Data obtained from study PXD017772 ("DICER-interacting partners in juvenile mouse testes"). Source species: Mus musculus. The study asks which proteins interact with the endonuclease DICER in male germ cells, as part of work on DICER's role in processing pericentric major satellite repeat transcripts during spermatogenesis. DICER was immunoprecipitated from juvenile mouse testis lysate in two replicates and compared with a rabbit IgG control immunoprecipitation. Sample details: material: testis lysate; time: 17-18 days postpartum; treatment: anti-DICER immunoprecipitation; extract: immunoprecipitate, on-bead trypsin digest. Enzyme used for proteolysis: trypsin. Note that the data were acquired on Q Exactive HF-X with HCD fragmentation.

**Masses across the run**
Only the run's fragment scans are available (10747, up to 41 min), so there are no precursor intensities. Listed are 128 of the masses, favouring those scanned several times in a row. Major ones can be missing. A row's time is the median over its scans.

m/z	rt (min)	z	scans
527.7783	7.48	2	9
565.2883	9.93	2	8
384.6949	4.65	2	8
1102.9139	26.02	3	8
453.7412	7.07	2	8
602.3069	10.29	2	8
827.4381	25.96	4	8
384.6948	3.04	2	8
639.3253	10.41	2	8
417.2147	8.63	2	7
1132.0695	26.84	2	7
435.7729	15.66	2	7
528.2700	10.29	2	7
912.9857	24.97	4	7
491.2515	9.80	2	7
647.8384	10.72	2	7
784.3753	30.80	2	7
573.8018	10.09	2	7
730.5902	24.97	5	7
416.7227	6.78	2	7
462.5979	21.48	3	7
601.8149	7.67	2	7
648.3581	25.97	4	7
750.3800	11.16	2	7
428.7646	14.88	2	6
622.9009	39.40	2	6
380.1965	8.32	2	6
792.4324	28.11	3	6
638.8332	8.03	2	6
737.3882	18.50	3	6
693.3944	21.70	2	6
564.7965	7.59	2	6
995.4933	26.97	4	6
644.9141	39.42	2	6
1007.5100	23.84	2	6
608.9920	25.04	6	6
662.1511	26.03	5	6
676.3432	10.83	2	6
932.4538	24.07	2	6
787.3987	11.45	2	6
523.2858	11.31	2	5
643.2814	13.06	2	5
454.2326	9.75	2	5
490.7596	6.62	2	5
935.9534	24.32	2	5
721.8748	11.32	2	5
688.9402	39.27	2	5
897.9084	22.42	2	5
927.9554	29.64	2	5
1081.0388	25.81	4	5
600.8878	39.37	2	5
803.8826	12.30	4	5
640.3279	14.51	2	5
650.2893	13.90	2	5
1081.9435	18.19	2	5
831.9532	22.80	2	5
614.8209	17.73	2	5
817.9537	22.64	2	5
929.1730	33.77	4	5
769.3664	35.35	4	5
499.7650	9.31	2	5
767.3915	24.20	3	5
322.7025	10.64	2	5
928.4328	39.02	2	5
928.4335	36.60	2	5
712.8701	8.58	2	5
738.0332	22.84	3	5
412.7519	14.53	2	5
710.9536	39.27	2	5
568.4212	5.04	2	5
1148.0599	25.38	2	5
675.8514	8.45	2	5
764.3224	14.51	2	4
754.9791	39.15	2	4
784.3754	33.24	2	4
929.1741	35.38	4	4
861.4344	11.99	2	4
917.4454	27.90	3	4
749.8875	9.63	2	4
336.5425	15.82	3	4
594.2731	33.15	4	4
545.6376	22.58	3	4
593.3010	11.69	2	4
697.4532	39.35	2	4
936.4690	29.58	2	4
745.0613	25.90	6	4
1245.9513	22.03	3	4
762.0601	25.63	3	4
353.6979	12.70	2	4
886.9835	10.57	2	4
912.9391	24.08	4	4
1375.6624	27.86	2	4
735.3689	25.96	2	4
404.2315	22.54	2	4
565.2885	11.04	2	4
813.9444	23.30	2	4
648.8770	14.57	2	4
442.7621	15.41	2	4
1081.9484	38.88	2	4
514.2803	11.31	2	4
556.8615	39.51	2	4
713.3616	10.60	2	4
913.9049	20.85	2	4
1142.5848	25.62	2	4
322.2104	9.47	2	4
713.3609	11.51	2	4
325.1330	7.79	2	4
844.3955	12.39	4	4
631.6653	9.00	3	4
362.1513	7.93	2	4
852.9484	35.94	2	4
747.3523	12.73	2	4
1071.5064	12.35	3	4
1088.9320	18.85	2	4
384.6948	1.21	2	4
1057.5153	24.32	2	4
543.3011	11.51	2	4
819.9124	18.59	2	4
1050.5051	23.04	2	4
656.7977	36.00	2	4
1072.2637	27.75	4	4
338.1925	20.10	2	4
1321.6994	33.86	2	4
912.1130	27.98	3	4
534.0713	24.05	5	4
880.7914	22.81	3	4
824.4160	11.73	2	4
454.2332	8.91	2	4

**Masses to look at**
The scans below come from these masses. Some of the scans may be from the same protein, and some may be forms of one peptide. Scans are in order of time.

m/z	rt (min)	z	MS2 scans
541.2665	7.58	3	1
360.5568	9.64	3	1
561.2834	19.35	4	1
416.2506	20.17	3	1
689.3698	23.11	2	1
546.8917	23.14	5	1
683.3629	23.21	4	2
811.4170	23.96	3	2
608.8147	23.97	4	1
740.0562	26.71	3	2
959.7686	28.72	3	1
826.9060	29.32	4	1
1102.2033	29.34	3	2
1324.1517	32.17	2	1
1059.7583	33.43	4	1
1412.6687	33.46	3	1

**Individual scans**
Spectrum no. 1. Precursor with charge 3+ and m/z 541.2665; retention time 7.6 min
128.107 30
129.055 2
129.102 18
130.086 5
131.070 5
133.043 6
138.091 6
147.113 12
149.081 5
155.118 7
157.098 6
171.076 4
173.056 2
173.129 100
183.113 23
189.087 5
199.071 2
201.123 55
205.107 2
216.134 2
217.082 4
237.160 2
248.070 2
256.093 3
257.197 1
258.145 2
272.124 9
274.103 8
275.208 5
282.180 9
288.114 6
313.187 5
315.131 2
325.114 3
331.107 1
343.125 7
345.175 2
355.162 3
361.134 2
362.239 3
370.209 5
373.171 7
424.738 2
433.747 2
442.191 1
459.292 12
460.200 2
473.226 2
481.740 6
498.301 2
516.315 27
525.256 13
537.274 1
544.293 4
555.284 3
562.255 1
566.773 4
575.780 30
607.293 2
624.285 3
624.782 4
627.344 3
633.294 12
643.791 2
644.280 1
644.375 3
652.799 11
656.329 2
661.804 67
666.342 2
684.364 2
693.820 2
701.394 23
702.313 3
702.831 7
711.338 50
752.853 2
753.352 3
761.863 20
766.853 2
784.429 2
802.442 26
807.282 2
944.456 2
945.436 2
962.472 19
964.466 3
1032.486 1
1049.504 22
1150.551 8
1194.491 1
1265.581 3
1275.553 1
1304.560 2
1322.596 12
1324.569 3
Sequence: VTVGDTSC[+57.0215]TGQGPSKK 99%
From: RISC-loading complex subunit TARBP2 (Tarbp2, P97473)
Ion assignments: 129.102 y1-H2O; 130.086 y1-NH3; 133.043 imm. C(cam); 147.113 y1; 157.098 int VG; 171.076 int TS-H2O; 173.056 int GD; 173.129 a2; 183.113 b2-H2O; 189.087 int TS; 199.071 int DT-H2O; 201.123 b2; 216.134 int SK; 217.082 int DT; 248.070 int SC[+57.0215]; 256.093 int GDT-H2O; 257.197 y2-H2O; 258.145 int TVG; 272.124 int VGD; 274.103 int GDT; 275.208 y2; 282.180 b3-H2O; 313.187 int PSK; 361.134 int GDTS; 362.239 y3; 370.209 int GPSK; 373.171 int TVGD; 459.292 y4; 473.226 y9-NH3^2; 481.740 y9^2; 498.301 y5-H2O; 516.315 y5; 525.256 y10^2; 566.773 y11-H2O^2; 575.780 y11^2; 624.285 y12-H2O^2; 624.782 y12-NH3^2; 627.344 y6-NH3; 633.294 y12^2; 644.375 y6; 652.799 y13-H2O^2; 661.804 y13^2; 684.364 y7-NH3; 701.394 y7; 702.831 y14-NH3^2; 711.338 y14^2; 752.853 y15-H2O^2; 753.352 y15-NH3^2; 761.863 y15^2; 784.429 y8-H2O; 802.442 y8; 944.456 y9-H2O; 962.472 y9; 1032.486 y10-NH3; 1049.504 y10; 1150.551 y11; 1265.581 y12; 1322.596 y13

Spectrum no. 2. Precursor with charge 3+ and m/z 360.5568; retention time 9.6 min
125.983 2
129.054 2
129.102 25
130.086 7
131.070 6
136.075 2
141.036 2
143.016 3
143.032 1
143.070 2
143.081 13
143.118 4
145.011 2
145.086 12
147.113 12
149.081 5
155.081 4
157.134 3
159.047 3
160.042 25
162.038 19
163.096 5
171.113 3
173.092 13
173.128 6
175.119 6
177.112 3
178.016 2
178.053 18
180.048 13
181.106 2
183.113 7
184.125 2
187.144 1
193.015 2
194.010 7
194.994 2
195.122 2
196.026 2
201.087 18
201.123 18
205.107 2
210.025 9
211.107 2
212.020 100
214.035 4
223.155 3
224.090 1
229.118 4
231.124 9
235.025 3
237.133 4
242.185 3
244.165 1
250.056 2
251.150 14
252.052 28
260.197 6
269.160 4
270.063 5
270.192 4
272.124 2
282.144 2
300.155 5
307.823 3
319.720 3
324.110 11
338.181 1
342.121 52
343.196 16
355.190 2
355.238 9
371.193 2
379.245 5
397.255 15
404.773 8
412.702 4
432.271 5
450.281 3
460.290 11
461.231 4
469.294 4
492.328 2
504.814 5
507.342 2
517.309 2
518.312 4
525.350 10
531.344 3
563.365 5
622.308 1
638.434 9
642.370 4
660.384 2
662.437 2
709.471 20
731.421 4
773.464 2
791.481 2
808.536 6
Sequence: AAEVALKHLK 99%
From: RISC-loading complex subunit TARBP2 (Tarbp2, P97473)
Ion assignments: 129.102 y1-H2O; 130.086 y1-NH3; 143.081 b2; 147.113 y1; 242.185 y2-H2O; 260.197 y2; 272.124 b3; 319.720 y5^2; 343.196 a4; 355.238 y6^2; 371.193 b4; 379.245 y3-H2O; 397.255 y3; 404.773 y7^2; 460.290 y8-H2O^2; 469.294 y8^2; 504.814 y9^2; 507.342 y4-H2O; 525.350 y4; 638.434 y5; 709.471 y6; 808.536 y7

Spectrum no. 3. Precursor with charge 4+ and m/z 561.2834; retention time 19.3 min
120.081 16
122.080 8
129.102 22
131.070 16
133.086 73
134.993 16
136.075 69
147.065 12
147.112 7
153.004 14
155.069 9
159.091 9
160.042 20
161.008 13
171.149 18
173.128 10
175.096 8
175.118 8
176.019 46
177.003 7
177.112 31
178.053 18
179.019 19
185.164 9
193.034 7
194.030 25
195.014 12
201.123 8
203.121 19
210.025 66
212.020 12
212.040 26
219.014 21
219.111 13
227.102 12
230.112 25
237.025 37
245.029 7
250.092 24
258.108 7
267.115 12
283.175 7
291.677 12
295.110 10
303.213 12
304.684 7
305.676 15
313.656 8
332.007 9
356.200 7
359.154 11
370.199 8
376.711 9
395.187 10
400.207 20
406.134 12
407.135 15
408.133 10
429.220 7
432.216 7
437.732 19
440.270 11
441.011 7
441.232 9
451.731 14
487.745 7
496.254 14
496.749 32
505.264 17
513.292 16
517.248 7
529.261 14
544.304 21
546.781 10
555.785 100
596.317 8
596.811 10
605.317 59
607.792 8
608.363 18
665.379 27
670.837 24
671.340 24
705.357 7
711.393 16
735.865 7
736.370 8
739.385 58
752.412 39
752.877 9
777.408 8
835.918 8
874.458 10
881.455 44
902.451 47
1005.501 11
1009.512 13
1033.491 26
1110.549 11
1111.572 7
Sequence: GWRLPEYMVTQESGPAHRK 99%
From: RISC-loading complex subunit TARBP2 (Tarbp2, P97473)
Ion assignments: 129.102 y1-H2O; 136.075 imm. Y; 147.112 y1; 159.091 imm. W; 173.128 int VT-CO; 201.123 int VT; 227.102 int PE; 230.112 int TQ; 258.108 int QE; 267.115 int YM-CO; 295.110 int YM; 303.213 y2; 304.684 y5^2; 305.676 b5^2; 359.154 int TQE; 370.199 b6^2; 376.711 y7^2; 400.207 b3; 440.270 y3; 441.232 y8^2; 451.731 b7^2; 496.254 y9-H2O^2; 496.749 y9-NH3^2; 505.264 y9^2; 513.292 b4; 517.248 b8^2; 546.781 y10-H2O^2; 555.785 y10^2; 596.317 y11-H2O^2; 596.811 y11-NH3^2; 605.317 y11^2; 608.363 y5; 665.379 y6; 670.837 y12^2; 671.340 y12^2 isotope; 711.393 a6; 739.385 b6; 752.412 y7; 874.458 a7; 881.455 y8; 902.451 b7; 1005.501 a8; 1009.512 y9; 1033.491 b8; 1110.549 y10

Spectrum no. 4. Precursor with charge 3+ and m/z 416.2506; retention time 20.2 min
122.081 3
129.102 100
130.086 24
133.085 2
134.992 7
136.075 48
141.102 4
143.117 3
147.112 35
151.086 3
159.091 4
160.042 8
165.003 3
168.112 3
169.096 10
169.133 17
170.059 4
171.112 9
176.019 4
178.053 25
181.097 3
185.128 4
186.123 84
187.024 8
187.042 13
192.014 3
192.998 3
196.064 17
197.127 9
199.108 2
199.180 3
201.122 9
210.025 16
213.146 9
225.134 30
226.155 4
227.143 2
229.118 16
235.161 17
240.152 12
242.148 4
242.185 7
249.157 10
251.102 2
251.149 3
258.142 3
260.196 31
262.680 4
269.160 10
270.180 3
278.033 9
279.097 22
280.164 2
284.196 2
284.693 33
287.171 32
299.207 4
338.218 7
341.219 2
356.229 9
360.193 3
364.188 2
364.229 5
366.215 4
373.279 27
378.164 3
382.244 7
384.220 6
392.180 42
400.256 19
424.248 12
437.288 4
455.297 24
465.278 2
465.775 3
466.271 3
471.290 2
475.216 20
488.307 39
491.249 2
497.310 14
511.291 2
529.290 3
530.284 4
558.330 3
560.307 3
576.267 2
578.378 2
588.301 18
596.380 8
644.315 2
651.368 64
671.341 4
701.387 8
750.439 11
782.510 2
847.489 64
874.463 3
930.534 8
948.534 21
Sequence: IGKTPVYDLLK 99%
From: RISC-loading complex subunit TARBP2 (Tarbp2, P97473)
Ion assignments: 129.102 y1-H2O; 130.086 y1-NH3; 136.075 imm. Y; 141.102 b3-H2O^2; 143.117 a2; 147.112 y1; 171.112 b2; 240.152 b5-H2O^2; 242.185 y2-H2O; 249.157 b5^2; 260.196 y2; 269.160 int GKT-H2O; 287.171 int GKT; 299.207 b3; 360.193 int PVY; 373.279 y3; 378.164 int VYD; 382.244 b4-H2O; 384.220 int GKTP; 392.180 int YDL; 400.256 b4; 424.248 y7^2; 475.216 int PVYD; 488.307 y4; 491.249 int VYDL; 497.310 b5; 558.330 y10-H2O^2; 588.301 int PVYDL; 596.380 b6; 651.368 y5; 701.387 int PVYDLL; 750.439 y6; 847.489 y7; 874.463 b8; 930.534 y8-H2O; 948.534 y8

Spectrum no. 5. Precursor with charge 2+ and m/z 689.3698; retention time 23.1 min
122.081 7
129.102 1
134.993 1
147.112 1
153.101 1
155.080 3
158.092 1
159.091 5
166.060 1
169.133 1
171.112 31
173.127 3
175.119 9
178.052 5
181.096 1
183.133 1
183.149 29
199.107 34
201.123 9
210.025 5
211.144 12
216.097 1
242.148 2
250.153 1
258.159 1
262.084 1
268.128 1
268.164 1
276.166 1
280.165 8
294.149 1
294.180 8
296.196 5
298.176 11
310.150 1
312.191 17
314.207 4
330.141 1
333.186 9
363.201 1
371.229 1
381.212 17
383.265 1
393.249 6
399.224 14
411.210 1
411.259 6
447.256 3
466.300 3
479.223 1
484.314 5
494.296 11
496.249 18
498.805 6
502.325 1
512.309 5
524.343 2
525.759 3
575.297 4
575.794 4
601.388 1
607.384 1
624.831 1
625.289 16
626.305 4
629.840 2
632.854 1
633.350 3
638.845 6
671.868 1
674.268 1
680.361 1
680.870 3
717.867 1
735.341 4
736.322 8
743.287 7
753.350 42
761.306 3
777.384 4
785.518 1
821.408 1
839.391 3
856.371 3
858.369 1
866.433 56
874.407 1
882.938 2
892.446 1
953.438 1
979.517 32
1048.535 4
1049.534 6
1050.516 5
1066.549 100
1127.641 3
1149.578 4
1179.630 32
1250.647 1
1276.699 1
Sequence: TPISLLQEYGTR 99%
From: RISC-loading complex subunit TARBP2 (Tarbp2, P97473)
Ion assignments: 158.092 y1-NH3; 171.112 a2; 173.127 int IS-CO; 175.119 y1; 181.096 b2-H2O; 183.149 int PI-CO; 199.107 b2; 201.123 int IS; 211.144 int PI; 242.148 int LQ; 276.166 y2; 280.165 int PIS-H2O; 294.180 b3-H2O; 296.196 int ISL-H2O; 298.176 int PIS; 312.191 b3; 314.207 int ISL; 333.186 y3; 371.229 a4; 381.212 b4-H2O; 399.224 b4; 411.259 int PISL; 479.223 y4-NH3; 484.314 a5; 494.296 b5-H2O; 496.249 y4; 512.309 b5; 524.343 int PISLL; 607.384 b6-H2O; 625.289 y5; 629.840 y11-H2O^2; 638.845 y11^2; 680.361 prec-H2O^2; 735.341 y6-H2O; 736.322 y6-NH3; 753.350 y6; 866.433 y7; 979.517 y8; 1048.535 y9-H2O; 1066.549 y9; 1179.630 y10

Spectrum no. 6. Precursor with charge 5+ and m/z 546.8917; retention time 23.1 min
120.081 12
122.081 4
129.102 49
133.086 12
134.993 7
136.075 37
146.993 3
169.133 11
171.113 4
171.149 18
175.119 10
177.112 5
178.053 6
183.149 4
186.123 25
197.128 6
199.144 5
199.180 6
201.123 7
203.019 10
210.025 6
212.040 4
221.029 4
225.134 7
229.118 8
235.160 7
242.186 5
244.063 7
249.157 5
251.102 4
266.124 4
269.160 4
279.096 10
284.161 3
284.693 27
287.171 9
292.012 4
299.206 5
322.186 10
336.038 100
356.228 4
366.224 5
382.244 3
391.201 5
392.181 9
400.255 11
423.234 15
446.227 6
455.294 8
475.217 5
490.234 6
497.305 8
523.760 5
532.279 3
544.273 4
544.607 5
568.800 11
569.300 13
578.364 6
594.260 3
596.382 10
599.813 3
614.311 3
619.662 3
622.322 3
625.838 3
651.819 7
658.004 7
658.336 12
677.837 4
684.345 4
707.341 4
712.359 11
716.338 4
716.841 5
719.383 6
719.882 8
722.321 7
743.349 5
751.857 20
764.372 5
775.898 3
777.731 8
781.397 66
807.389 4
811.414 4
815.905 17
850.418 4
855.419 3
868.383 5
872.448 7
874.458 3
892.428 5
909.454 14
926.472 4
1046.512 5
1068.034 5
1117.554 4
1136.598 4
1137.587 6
Against scan 4, the neutral mass is about 1483.69 Da heavier. Shared peaks include scan 4's b2, b3, b4, b5, b5^2 and b8.
Sequence: IGKTPVYDLLKAEGQAHQPNFTFR 99%
From: RISC-loading complex subunit TARBP2 (Tarbp2, P97473)
Ion assignments: 120.081 imm. F; 136.075 imm. Y; 169.133 int PV-CO; 171.113 b2; 175.119 y1; 186.123 int GK; 197.128 int PV; 201.123 int DL-CO; 229.118 int DL; 242.186 int LK; 249.157 b5^2; 251.102 int YD-CO; 266.124 int HQ; 269.160 int GKT-H2O; 279.096 int YD; 287.171 int GKT; 299.206 b3; 322.186 y2; 382.244 b4-H2O; 391.201 y6^2; 392.181 int YDL; 400.255 b4; 423.234 y3; 446.227 y7-H2O^2; 475.217 int PVYD; 497.305 b5; 523.760 y8^2; 544.273 y14^3; 544.607 y14^3 isotope; 578.364 b6-H2O; 619.662 y16^3; 651.819 y11^2; 658.004 y17^3; 658.336 y17^3 isotope; 684.345 y5; 707.341 y12-H2O^2; 712.359 y18^3; 716.338 y12^2; 716.841 y12^2 isotope; 743.349 y13-NH3^2; 751.857 y13^2; 764.372 y6-NH3; 777.731 y20^3; 781.397 y6; 807.389 y14-NH3^2; 811.414 y21^3; 815.905 y14^2; 872.448 y15^2; 874.458 b8; 892.428 y7-NH3; 909.454 y7; 1046.512 y8; 1068.034 y18^2; 1117.554 y9

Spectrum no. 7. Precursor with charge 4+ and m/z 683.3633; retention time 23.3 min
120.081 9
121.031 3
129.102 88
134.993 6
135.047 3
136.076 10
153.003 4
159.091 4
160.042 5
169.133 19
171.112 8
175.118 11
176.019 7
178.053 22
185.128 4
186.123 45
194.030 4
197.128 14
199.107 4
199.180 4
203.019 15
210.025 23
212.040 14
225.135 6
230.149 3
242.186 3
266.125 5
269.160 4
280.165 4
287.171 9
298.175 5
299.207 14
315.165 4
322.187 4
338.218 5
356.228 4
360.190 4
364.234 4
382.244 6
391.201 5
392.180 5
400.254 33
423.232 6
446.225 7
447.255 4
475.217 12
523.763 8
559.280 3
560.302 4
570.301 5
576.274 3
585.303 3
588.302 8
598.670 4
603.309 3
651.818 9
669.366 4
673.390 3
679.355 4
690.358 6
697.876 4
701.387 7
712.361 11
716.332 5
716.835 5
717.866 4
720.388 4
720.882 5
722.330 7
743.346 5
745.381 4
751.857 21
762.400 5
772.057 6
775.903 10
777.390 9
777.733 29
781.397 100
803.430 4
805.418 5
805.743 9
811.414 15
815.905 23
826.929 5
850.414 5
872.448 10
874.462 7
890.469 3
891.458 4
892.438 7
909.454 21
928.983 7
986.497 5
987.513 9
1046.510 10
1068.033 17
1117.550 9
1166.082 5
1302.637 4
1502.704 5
Same neutral mass as scan 6, at another charge and at about the same time. The peaks in common include that scan's y12^2, y13^2, y14^2, y15^2, y18^2, y18^3, y20^3 and y21^3.
Sequence: IGKTPVYDLLKAEGQAHQPNFTFR 99%
From: RISC-loading complex subunit TARBP2 (Tarbp2, P97473)
Ion assignments: 120.081 imm. F; 136.076 imm. Y; 169.133 int PV-CO; 171.112 b2; 175.118 y1; 186.123 int GK; 197.128 int PV; 199.107 int TP; 230.149 int KT; 242.186 int LK; 266.125 int HQ; 269.160 int GKT-H2O; 280.165 int TPV-H2O; 287.171 int GKT; 298.175 int TPV; 299.207 b3; 322.187 y2; 360.190 int PVY; 382.244 b4-H2O; 391.201 y6^2; 392.180 int YDL; 400.254 b4; 423.232 y3; 446.225 y7-H2O^2; 475.217 int PVYD; 523.763 y8^2; 559.280 y9^2; 570.301 y4; 588.302 int PVYDL; 651.818 y11^2; 701.387 int PVYDLL; 712.361 y18^3; 716.332 y12^2; 716.835 y12^2 isotope; 743.346 y13-NH3^2; 745.381 y19^3; 751.857 y13^2; 777.733 y20^3; 781.397 y6; 811.414 y21^3; 815.905 y14^2; 872.448 y15^2; 874.462 b8; 892.438 y7-NH3; 909.454 y7; 928.983 y16^2; 986.497 y17^2; 1046.510 y8; 1068.033 y18^2; 1117.550 y9; 1166.082 y20^2; 1302.637 y11; 1502.704 y13

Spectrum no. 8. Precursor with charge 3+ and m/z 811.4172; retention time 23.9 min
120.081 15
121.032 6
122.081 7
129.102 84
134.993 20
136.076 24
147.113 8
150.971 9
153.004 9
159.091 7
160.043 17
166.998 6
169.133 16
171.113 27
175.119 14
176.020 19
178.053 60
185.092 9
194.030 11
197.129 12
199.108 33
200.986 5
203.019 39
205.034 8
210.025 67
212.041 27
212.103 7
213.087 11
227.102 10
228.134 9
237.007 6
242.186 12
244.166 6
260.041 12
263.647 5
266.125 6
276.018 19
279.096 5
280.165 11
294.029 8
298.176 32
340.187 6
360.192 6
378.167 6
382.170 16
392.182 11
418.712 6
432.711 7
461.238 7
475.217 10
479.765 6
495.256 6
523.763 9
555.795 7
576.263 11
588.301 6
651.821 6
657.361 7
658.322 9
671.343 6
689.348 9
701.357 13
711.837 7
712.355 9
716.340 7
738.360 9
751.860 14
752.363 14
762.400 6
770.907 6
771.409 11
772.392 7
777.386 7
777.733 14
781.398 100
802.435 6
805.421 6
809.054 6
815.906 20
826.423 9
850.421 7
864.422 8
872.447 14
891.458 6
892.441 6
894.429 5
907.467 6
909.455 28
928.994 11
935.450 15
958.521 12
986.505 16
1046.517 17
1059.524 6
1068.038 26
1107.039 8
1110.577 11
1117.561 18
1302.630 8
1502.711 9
Compared with scan 6, the neutral mass is about 298.19 Da lighter. Shared peaks include scan 6's y11^2, y12^2, y13^2, y14^2, y15^2, y18^2, y18^3 and y20^3. Shifted by that mass: scan 6's b5 to 199.108 (b2 here), b8 to 576.263 (b5 here).
Sequence: TPVYDLLKAEGQAHQPNFTFR 99%
From: RISC-loading complex subunit TARBP2 (Tarbp2, P97473)
Ion assignments: 120.081 imm. F; 136.076 imm. Y; 171.113 a2; 175.119 y1; 199.108 b2; 280.165 b3-H2O; 298.176 b3; 360.192 int PVY; 378.167 int VYD; 392.182 int YDL; 461.238 b4; 475.217 int PVYD; 523.763 y8^2; 576.263 b5; 588.301 int PVYDL; 651.821 y11^2; 671.343 b6-H2O; 689.348 b6; 712.355 y18^3; 716.340 y12^2; 751.860 y13^2; 752.363 y13^2 isotope; 762.400 b14^2; 777.733 y20^3; 781.398 y6; 802.435 b7; 805.421 prec-H2O^3; 815.906 y14^2; 826.423 b15^2; 872.447 y15^2; 892.441 y7-NH3; 909.455 y7; 928.994 y16^2; 986.505 y17^2; 1046.517 y8; 1059.524 y18-NH3^2; 1068.038 y18^2; 1117.561 y9; 1302.630 y11; 1502.711 y13

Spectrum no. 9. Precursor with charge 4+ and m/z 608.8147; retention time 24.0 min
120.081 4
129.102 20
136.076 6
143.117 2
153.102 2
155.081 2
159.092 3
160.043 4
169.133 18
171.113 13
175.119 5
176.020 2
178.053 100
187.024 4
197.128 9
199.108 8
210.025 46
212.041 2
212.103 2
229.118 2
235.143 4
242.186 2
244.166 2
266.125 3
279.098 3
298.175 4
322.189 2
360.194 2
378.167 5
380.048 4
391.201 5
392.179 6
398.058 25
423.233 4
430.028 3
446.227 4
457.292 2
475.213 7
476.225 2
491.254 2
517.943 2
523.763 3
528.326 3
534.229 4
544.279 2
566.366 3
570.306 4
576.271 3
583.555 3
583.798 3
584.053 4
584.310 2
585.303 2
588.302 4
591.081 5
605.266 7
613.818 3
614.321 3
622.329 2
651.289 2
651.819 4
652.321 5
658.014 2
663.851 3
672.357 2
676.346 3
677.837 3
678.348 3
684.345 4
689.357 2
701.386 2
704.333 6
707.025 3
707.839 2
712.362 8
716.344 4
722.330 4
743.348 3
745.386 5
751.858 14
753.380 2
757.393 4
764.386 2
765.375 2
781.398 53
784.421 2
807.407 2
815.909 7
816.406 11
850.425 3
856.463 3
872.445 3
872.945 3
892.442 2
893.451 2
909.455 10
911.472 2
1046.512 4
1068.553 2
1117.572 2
The same neutral mass as scan 8, at another charge and at about the same time. Shared peaks include that scan's y8^2, y9, y11^2, y12^2, y13^2, y14^2, y15^2 and y18^3.
Sequence: TPVYDLLKAEGQAHQPNFTFR 99%
From: RISC-loading complex subunit TARBP2 (Tarbp2, P97473)
Ion assignments: 120.081 imm. F; 136.076 imm. Y; 171.113 a2; 175.119 y1; 199.108 b2; 298.175 b3; 322.189 y2; 360.194 int PVY; 378.167 int VYD; 391.201 y6^2; 392.179 int YDL; 423.233 y3; 446.227 y7-H2O^2; 491.254 int VYDL; 523.763 y8^2; 544.279 y14^3; 570.306 y4; 576.271 b5; 583.555 y20^4; 585.303 b11-H2O^2; 588.302 int PVYDL; 651.819 y11^2; 652.321 y11^2 isotope; 658.014 y17^3; 684.345 y5; 689.357 b6; 701.386 int PVYDLL; 707.839 y12-NH3^2; 712.362 y18^3; 716.344 y12^2; 743.348 y13-NH3^2; 745.386 y19^3; 751.858 y13^2; 753.380 b20^3; 764.386 y6-NH3; 781.398 y6; 784.421 b7-H2O; 807.407 y14-NH3^2; 815.909 y14^2; 816.406 y14^2 isotope; 872.445 y15^2; 872.945 y15^2 isotope; 892.442 y7-NH3; 893.451 y7-NH3 isotope; 909.455 y7; 1046.512 y8; 1117.572 y9

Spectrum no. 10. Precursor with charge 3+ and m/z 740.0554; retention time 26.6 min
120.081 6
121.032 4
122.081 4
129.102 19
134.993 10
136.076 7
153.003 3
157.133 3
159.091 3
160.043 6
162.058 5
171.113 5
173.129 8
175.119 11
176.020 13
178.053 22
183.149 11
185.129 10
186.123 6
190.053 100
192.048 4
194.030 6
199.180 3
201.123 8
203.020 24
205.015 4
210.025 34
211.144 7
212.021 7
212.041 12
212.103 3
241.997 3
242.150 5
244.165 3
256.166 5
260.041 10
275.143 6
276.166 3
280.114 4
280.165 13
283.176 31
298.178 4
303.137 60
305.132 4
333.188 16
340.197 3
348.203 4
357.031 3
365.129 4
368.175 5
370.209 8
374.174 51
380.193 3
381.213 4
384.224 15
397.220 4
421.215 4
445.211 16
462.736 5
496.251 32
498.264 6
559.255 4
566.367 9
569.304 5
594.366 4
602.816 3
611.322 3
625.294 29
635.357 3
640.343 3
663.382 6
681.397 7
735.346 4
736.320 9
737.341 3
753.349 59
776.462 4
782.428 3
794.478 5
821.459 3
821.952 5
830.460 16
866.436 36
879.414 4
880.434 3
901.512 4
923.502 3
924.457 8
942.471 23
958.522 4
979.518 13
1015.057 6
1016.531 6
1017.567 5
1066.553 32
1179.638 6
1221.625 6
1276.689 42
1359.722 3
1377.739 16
Against scan 5, the neutral mass is about 840.42 Da heavier. Recurring here: scan 5's y3, y4, y5, y6, y7, y8, y9 and y10.
Sequence: [+42.0106]-M[+15.9949]LAANPGKTPISLLQEYGTR 99%
From: RISC-loading complex subunit TARBP2 (Tarbp2, P97473)
Ion assignments: 136.076 imm. Y; 157.133 int LA-CO; 162.058 a1; 173.129 int IS-CO; 175.119 y1; 183.149 int PI-CO; 185.129 int LA; 186.123 int GK; 190.053 b1; 201.123 int IS; 211.144 int PI; 212.103 int NP; 242.150 int LQ; 256.166 int LAA; 275.143 a2; 276.166 y2; 280.165 int PIS-H2O; 283.176 int PGK; 298.178 int PIS; 303.137 b2; 333.188 y3; 368.175 y6-H2O^2; 370.209 int LAAN; 374.174 b3; 381.213 b4-CH4SO; 384.224 int PGKT; 397.220 int NPGK; 421.215 b8^2; 445.211 b4; 462.736 b9-H2O^2; 496.251 y4; 559.255 b5; 611.322 b12-H2O^2; 625.294 y5; 735.346 y6-H2O; 736.320 y6-NH3; 753.349 y6; 821.459 y15-H2O^2; 830.460 y15^2; 866.436 y7; 924.457 b9-H2O; 942.471 b9; 958.522 y18^2; 979.518 y8; 1015.057 y19^2; 1066.553 y9; 1179.638 y10; 1221.625 b12-H2O; 1276.689 y11; 1359.722 y12-H2O; 1377.739 y12

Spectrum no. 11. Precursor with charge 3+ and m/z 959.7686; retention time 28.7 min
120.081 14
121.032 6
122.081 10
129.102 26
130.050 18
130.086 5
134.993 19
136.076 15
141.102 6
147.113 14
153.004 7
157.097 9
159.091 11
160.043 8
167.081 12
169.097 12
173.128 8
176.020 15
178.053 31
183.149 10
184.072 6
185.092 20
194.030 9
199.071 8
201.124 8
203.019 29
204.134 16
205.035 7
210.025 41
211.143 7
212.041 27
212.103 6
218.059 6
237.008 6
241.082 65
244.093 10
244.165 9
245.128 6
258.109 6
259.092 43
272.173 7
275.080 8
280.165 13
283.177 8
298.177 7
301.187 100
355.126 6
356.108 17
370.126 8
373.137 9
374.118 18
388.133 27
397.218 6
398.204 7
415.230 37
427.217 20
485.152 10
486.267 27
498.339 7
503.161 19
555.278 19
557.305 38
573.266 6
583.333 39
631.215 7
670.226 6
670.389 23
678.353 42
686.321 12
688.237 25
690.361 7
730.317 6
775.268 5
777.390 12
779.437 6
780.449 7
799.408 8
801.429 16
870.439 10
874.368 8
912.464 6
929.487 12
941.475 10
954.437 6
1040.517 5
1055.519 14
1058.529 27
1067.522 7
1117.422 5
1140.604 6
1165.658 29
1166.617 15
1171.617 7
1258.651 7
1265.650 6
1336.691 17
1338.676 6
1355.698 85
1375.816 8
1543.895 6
Sequence: [+42.0106]-SEEDQGSGTTTGC[+57.0215]GLPSIEQMLAANPGK 99%
From: RISC-loading complex subunit TARBP2 (Tarbp2, P97473)
Ion assignments: 129.102 y1-H2O; 130.050 b1; 130.086 y1-NH3; 147.113 y1; 157.097 int PS-CO; 167.081 int PS-H2O; 173.128 int SI-CO; 183.149 int LP-CO; 185.092 int PS; 201.124 int SI; 204.134 y2; 211.143 int LP; 212.103 int NP; 218.059 int GC[+57.0215]; 241.082 b2-H2O; 244.093 int DQ; 258.109 int EQ; 259.092 b2; 275.080 int GC[+57.0215]G; 280.165 int LPS-H2O; 283.177 y3-H2O; 298.177 int LPS; 301.187 y3; 355.126 int EDQ-H2O; 356.108 int EED-H2O; 370.126 b3-H2O; 373.137 int EDQ; 374.118 int EED; 388.133 b3; 397.218 y4-H2O; 398.204 y4-NH3; 415.230 y4; 427.217 int PSIE; 485.152 b4-H2O; 486.267 y5; 503.161 b4; 555.278 int PSIEQ; 557.305 y6; 631.215 b5; 670.226 b6-H2O; 670.389 y7; 678.353 y13^2; 686.321 int PSIEQM; 688.237 b6; 775.268 b7; 801.429 y8; 912.464 y9-NH3; 929.487 y9; 1040.517 y10-H2O; 1058.529 y10; 1117.422 b11-H2O; 1171.617 y11; 1258.651 y12; 1338.676 y13-NH3; 1355.698 y13
Probably mixed in: YYQRLDDLVVAPAPIPPLLVSGGPGSGK, charge 3, m/z 960.53; its peaks: 954.437 b7; 1067.522 b8; 1165.658 y13; 1265.650 b10; 1336.691 b11

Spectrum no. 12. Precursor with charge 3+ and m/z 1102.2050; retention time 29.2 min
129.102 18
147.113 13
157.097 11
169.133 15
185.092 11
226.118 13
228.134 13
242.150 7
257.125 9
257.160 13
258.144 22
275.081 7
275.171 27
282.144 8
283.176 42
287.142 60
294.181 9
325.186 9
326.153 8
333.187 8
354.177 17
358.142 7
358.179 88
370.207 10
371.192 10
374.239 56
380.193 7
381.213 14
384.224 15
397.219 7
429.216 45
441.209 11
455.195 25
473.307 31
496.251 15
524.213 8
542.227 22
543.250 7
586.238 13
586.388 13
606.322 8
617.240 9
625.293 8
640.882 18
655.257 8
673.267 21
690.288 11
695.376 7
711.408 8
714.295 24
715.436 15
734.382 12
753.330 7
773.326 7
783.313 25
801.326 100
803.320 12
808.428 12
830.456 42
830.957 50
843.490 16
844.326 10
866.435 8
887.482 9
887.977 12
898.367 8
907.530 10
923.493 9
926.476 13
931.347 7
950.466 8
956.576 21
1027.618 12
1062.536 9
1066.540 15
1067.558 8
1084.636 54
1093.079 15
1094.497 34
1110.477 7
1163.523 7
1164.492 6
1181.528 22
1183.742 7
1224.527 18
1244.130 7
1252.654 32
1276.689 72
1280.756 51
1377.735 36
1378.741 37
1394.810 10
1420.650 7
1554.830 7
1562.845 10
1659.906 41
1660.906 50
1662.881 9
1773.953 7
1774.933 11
Sequence: SPPMEMQPPVSPQQSEC[+57.0215]NPVGALQELVVQK 99%
From: RISC-loading complex subunit TARBP2 (Tarbp2, P97473)
Ion assignments: 129.102 y1-H2O; 147.113 y1; 157.097 a2; 185.092 b2; 228.134 int VGA; 242.150 int GAL; 257.160 y2-H2O; 258.144 y2-NH3; 275.171 y2; 282.144 b3; 294.181 int PPV; 325.186 int PVGA; 326.153 int PPM; 354.177 int PQQ; 358.142 int PME; 370.207 int GALQ; 371.192 int LQE; 374.239 y3; 381.213 int PPVS; 441.209 int SPQQ; 455.195 int PPME; 473.307 y4; 524.213 b5-H2O; 542.227 b5; 586.238 int PPMEM; 586.388 y5; 606.322 int PPVSPQ; 617.240 int PMEMQ; 640.882 y12^2; 655.257 b6-H2O; 673.267 b6; 714.295 int PPMEMQ; 715.436 y6; 773.326 a7; 783.313 b7-H2O; 801.326 b7; 843.490 y7; 956.576 y8; 1027.618 y9; 1062.536 y19^2; 1084.636 y10; 1094.497 b10; 1163.523 b11-H2O; 1181.528 b11; 1244.130 y23-NH3^2; 1252.654 y23^2; 1280.756 y12; 1394.810 y13; 1554.830 y14

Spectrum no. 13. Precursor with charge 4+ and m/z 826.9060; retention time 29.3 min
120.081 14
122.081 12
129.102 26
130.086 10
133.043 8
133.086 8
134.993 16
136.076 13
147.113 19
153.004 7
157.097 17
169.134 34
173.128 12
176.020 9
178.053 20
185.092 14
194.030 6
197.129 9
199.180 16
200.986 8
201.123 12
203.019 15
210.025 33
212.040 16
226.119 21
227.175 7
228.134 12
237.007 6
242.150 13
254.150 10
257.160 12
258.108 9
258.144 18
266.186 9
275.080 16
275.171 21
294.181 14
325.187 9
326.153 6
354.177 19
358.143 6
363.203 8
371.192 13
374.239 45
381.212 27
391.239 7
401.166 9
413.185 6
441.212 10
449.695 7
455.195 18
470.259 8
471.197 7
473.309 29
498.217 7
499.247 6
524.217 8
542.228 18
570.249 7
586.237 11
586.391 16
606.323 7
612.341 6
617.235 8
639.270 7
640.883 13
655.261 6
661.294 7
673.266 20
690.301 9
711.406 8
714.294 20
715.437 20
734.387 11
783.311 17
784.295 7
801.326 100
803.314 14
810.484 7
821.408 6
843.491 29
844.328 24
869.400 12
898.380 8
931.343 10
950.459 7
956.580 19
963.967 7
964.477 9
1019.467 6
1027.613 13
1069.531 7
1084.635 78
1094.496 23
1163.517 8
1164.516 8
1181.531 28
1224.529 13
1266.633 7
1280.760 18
Same neutral mass as scan 12, at another charge and at about the same time. The peaks in common include that scan's y5, y6, y7, y8, y9, y10, y12 and y12^2.
Sequence: SPPMEMQPPVSPQQSEC[+57.0215]NPVGALQELVVQK 99%
From: RISC-loading complex subunit TARBP2 (Tarbp2, P97473)
Ion assignments: 129.102 y1-H2O; 130.086 y1-NH3; 133.043 imm. C(cam); 147.113 y1; 157.097 a2; 169.134 int PV-CO; 185.092 b2; 197.129 int PV; 226.119 int QP; 228.134 int VQ; 242.150 int LQ; 254.150 a3; 257.160 y2-H2O; 258.108 int QE; 258.144 y2-NH3; 275.080 int C[+57.0215]N; 275.171 y2; 294.181 int PPV; 325.187 int PVGA; 326.153 int PPM; 354.177 int PQQ; 358.143 int PME; 371.192 int LQE; 374.239 y3; 381.212 int PPVS; 413.185 b4; 441.212 int SPQQ; 455.195 int PPME; 470.259 int QELV; 473.309 y4; 524.217 b5-H2O; 542.228 b5; 570.249 int PQQSE; 586.237 int PPMEM; 586.391 y5; 606.323 int PPVSPQ; 640.883 y12^2; 655.261 b6-H2O; 673.266 b6; 714.294 int PPMEMQ; 715.437 y6; 783.311 b7-H2O; 784.295 b7-NH3; 801.326 b7; 843.491 y7; 898.380 b8; 956.580 y8; 1027.613 y9; 1084.635 y10; 1094.496 b10; 1163.517 b11-H2O; 1164.516 b11-NH3; 1181.531 b11; 1280.760 y12

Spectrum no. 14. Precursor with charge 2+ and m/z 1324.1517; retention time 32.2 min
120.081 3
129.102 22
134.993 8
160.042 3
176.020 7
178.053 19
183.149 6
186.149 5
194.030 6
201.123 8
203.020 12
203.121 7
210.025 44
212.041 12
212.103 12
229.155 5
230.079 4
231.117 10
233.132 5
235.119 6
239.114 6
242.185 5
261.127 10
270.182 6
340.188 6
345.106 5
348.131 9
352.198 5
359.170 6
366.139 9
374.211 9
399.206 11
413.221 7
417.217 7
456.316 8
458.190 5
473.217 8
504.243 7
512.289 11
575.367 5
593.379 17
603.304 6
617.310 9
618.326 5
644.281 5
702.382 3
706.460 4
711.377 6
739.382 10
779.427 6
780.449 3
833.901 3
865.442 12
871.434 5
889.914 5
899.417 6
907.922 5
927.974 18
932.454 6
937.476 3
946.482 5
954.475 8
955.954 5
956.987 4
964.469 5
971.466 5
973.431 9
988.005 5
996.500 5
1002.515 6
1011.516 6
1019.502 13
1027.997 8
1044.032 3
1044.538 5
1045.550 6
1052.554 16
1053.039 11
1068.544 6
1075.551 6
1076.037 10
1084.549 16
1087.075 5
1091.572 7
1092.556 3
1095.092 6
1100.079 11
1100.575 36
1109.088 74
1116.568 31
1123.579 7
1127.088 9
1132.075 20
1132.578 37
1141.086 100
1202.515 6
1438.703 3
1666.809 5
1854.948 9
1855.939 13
Sequence: unknown

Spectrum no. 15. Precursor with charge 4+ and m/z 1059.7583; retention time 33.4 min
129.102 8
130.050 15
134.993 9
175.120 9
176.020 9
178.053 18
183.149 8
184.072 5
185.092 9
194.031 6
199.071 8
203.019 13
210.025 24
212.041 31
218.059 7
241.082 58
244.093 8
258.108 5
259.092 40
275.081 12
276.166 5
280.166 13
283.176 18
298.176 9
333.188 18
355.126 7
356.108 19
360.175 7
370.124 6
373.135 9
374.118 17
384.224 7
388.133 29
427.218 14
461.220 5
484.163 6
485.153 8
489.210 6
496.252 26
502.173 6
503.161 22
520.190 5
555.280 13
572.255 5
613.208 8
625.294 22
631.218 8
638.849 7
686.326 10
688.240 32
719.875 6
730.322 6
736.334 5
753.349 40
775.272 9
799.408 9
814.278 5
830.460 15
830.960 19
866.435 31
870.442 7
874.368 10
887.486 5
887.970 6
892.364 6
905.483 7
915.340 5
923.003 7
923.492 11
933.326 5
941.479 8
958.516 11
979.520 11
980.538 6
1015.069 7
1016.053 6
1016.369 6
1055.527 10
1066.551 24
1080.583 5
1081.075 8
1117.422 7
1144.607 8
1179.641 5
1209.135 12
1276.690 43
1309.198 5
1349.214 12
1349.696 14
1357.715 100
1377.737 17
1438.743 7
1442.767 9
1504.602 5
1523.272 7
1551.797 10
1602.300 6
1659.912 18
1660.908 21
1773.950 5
Relative to scan 11, this peptide measures about 1358.72 Da heavier. Recurring here: that scan's b1, b2, b3, b4, b5, b6 and b7. Moved by the same mass, divided by the ion's charge: scan 11's y3 to 1659.912 (y15 here), y4 to 1773.950 (y16 here), y13^2 to 1357.715 (y25^2 here).
Sequence: [+42.0106]-SEEDQGSGTTTGC[+57.0215]GLPSIEQMLAANPGKTPISLLQEYGTR 99%
From: RISC-loading complex subunit TARBP2 (Tarbp2, P97473)
Ion assignments: 130.050 b1; 175.120 y1; 185.092 int PS; 218.059 int GC[+57.0215]; 241.082 b2-H2O; 244.093 int DQ; 258.108 int EQ; 259.092 b2; 275.081 int GC[+57.0215]G; 276.166 y2; 280.166 int LPS-H2O; 283.176 int PGK; 298.176 int LPS; 333.188 y3; 355.126 int EDQ-H2O; 356.108 int EED-H2O; 370.124 b3-H2O; 373.135 int EDQ; 374.118 int EED; 384.224 int PGKT; 388.133 b3; 427.218 int PSIE; 485.153 b4-H2O; 496.252 y4; 503.161 b4; 555.280 int PSIEQ; 613.208 b5-H2O; 625.294 y5; 631.218 b5; 638.849 y11^2; 688.240 b6; 736.334 y6-NH3; 753.349 y6; 775.272 b7; 814.278 b8-H2O; 830.460 y15^2; 830.960 y15^2 isotope; 866.435 y7; 887.486 y16^2; 905.483 y25^3; 915.340 b9-H2O; 923.003 y17^2; 933.326 b9; 958.516 y18^2; 979.520 y8; 1015.069 y19^2; 1016.369 b10-H2O; 1066.551 y9; 1080.583 y20^2; 1117.422 b11-H2O; 1144.607 y21^2; 1179.641 y10; 1209.135 y22^2; 1276.690 y11; 1309.198 y24^2; 1349.214 y25-NH3^2; 1357.715 y25^2; 1377.737 y12; 1442.767 y27^2; 1504.602 b15-H2O; 1659.912 y15; 1660.908 y15 isotope; 1773.950 y16

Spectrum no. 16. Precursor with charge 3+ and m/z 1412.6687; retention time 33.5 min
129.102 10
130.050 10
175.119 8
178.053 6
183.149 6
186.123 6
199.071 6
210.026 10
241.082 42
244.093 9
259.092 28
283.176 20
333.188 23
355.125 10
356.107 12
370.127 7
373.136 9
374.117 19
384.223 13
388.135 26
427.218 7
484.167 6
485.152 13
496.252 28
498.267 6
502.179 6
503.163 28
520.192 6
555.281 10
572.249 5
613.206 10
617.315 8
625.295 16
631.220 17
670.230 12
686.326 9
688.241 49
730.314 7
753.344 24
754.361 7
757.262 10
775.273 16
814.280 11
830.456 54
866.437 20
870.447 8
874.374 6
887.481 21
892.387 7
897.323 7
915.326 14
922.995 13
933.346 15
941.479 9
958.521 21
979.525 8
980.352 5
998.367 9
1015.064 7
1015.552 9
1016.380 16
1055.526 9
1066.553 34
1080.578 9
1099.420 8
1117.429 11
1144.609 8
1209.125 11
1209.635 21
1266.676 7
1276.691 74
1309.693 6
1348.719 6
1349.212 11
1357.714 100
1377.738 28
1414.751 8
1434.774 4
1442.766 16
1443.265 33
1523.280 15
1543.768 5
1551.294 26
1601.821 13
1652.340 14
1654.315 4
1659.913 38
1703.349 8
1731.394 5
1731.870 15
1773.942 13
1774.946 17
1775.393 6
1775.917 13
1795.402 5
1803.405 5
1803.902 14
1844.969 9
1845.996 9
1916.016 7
Same neutral mass as scan 15, in a different charge state and at about the same time. The peaks in common include that scan's y17^2, y18^2, y19^2, y20^2, y21^2, y22^2, y25^2 and y27^2.
Sequence: [+42.0106]-SEEDQGSGTTTGC[+57.0215]GLPSIEQMLAANPGKTPISLLQEYGTR 99%
From: RISC-loading complex subunit TARBP2 (Tarbp2, P97473)
Ion assignments: 130.050 b1; 175.119 y1; 186.123 int GK; 241.082 b2-H2O; 244.093 int DQ; 259.092 b2; 283.176 int PGK; 333.188 y3; 355.125 int EDQ-H2O; 356.107 int EED-H2O; 370.127 b3-H2O; 373.136 int EDQ; 374.117 int EED; 384.223 int PGKT; 388.135 b3; 427.218 int PSIE; 485.152 b4-H2O; 496.252 y4; 502.179 int EEDQ; 503.163 b4; 555.281 int PSIEQ; 613.206 b5-H2O; 625.295 y5; 631.220 b5; 670.230 b6-H2O; 688.241 b6; 757.262 b7-H2O; 775.273 b7; 814.280 b8-H2O; 830.456 y15^2; 866.437 y7; 887.481 y16^2; 915.326 b9-H2O; 922.995 y17^2; 933.346 b9; 958.521 y18^2; 979.525 y8; 1015.064 y19^2; 1016.380 b10-H2O; 1066.553 y9; 1080.578 y20^2; 1117.429 b11-H2O; 1144.609 y21^2; 1209.125 y22^2; 1209.635 y22^2 isotope; 1276.691 y11; 1348.719 y25-H2O^2; 1349.212 y25-NH3^2; 1357.714 y25^2; 1377.738 y12; 1442.766 y27^2; 1443.265 y27^2 isotope; 1551.294 y29^2; 1601.821 y30^2; 1652.340 y31^2; 1659.913 y15; 1773.942 y16; 1774.946 y16 isotope; 1803.405 y35^2; 1803.902 y35^2 isotope; 1916.016 y18

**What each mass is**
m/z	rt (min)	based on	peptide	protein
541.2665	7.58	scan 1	VTVGDTSC[+57.0215]TGQGPSKK	Tarbp2
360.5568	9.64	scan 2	AAEVALKHLK	Tarbp2
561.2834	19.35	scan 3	GWRLPEYMVTQESGPAHRK	Tarbp2
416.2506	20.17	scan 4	IGKTPVYDLLK	Tarbp2
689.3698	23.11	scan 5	TPISLLQEYGTR	Tarbp2
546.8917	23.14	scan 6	IGKTPVYDLLKAEGQAHQPNFTFR	Tarbp2
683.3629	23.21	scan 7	IGKTPVYDLLKAEGQAHQPNFTFR	Tarbp2
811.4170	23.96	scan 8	TPVYDLLKAEGQAHQPNFTFR	Tarbp2
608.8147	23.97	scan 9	TPVYDLLKAEGQAHQPNFTFR	Tarbp2
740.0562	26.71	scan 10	[+42.0106]-M[+15.9949]LAANPGKTPISLLQEYGTR	Tarbp2
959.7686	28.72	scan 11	[+42.0106]-SEEDQGSGTTTGC[+57.0215]GLPSIEQMLAANPGK	Tarbp2
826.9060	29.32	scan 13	SPPMEMQPPVSPQQSEC[+57.0215]NPVGALQELVVQK	Tarbp2
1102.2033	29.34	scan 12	SPPMEMQPPVSPQQSEC[+57.0215]NPVGALQELVVQK	Tarbp2
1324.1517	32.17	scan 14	unassigned	-
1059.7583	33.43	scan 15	[+42.0106]-SEEDQGSGTTTGC[+57.0215]GLPSIEQMLAANPGKTPISLLQEYGTR	Tarbp2
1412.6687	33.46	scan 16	[+42.0106]-SEEDQGSGTTTGC[+57.0215]GLPSIEQMLAANPGKTPISLLQEYGTR	Tarbp2

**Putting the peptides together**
- Scans 1, 2, 3, 4, 5, 6, 7, 8, 9, 10, 11, 12, 13, 15 and 16: 11 peptides of RISC-loading complex subunit TARBP2 (Tarbp2, P97473). These scans cover residues 2-81, 87-96 and 141-189 of its 365 residues.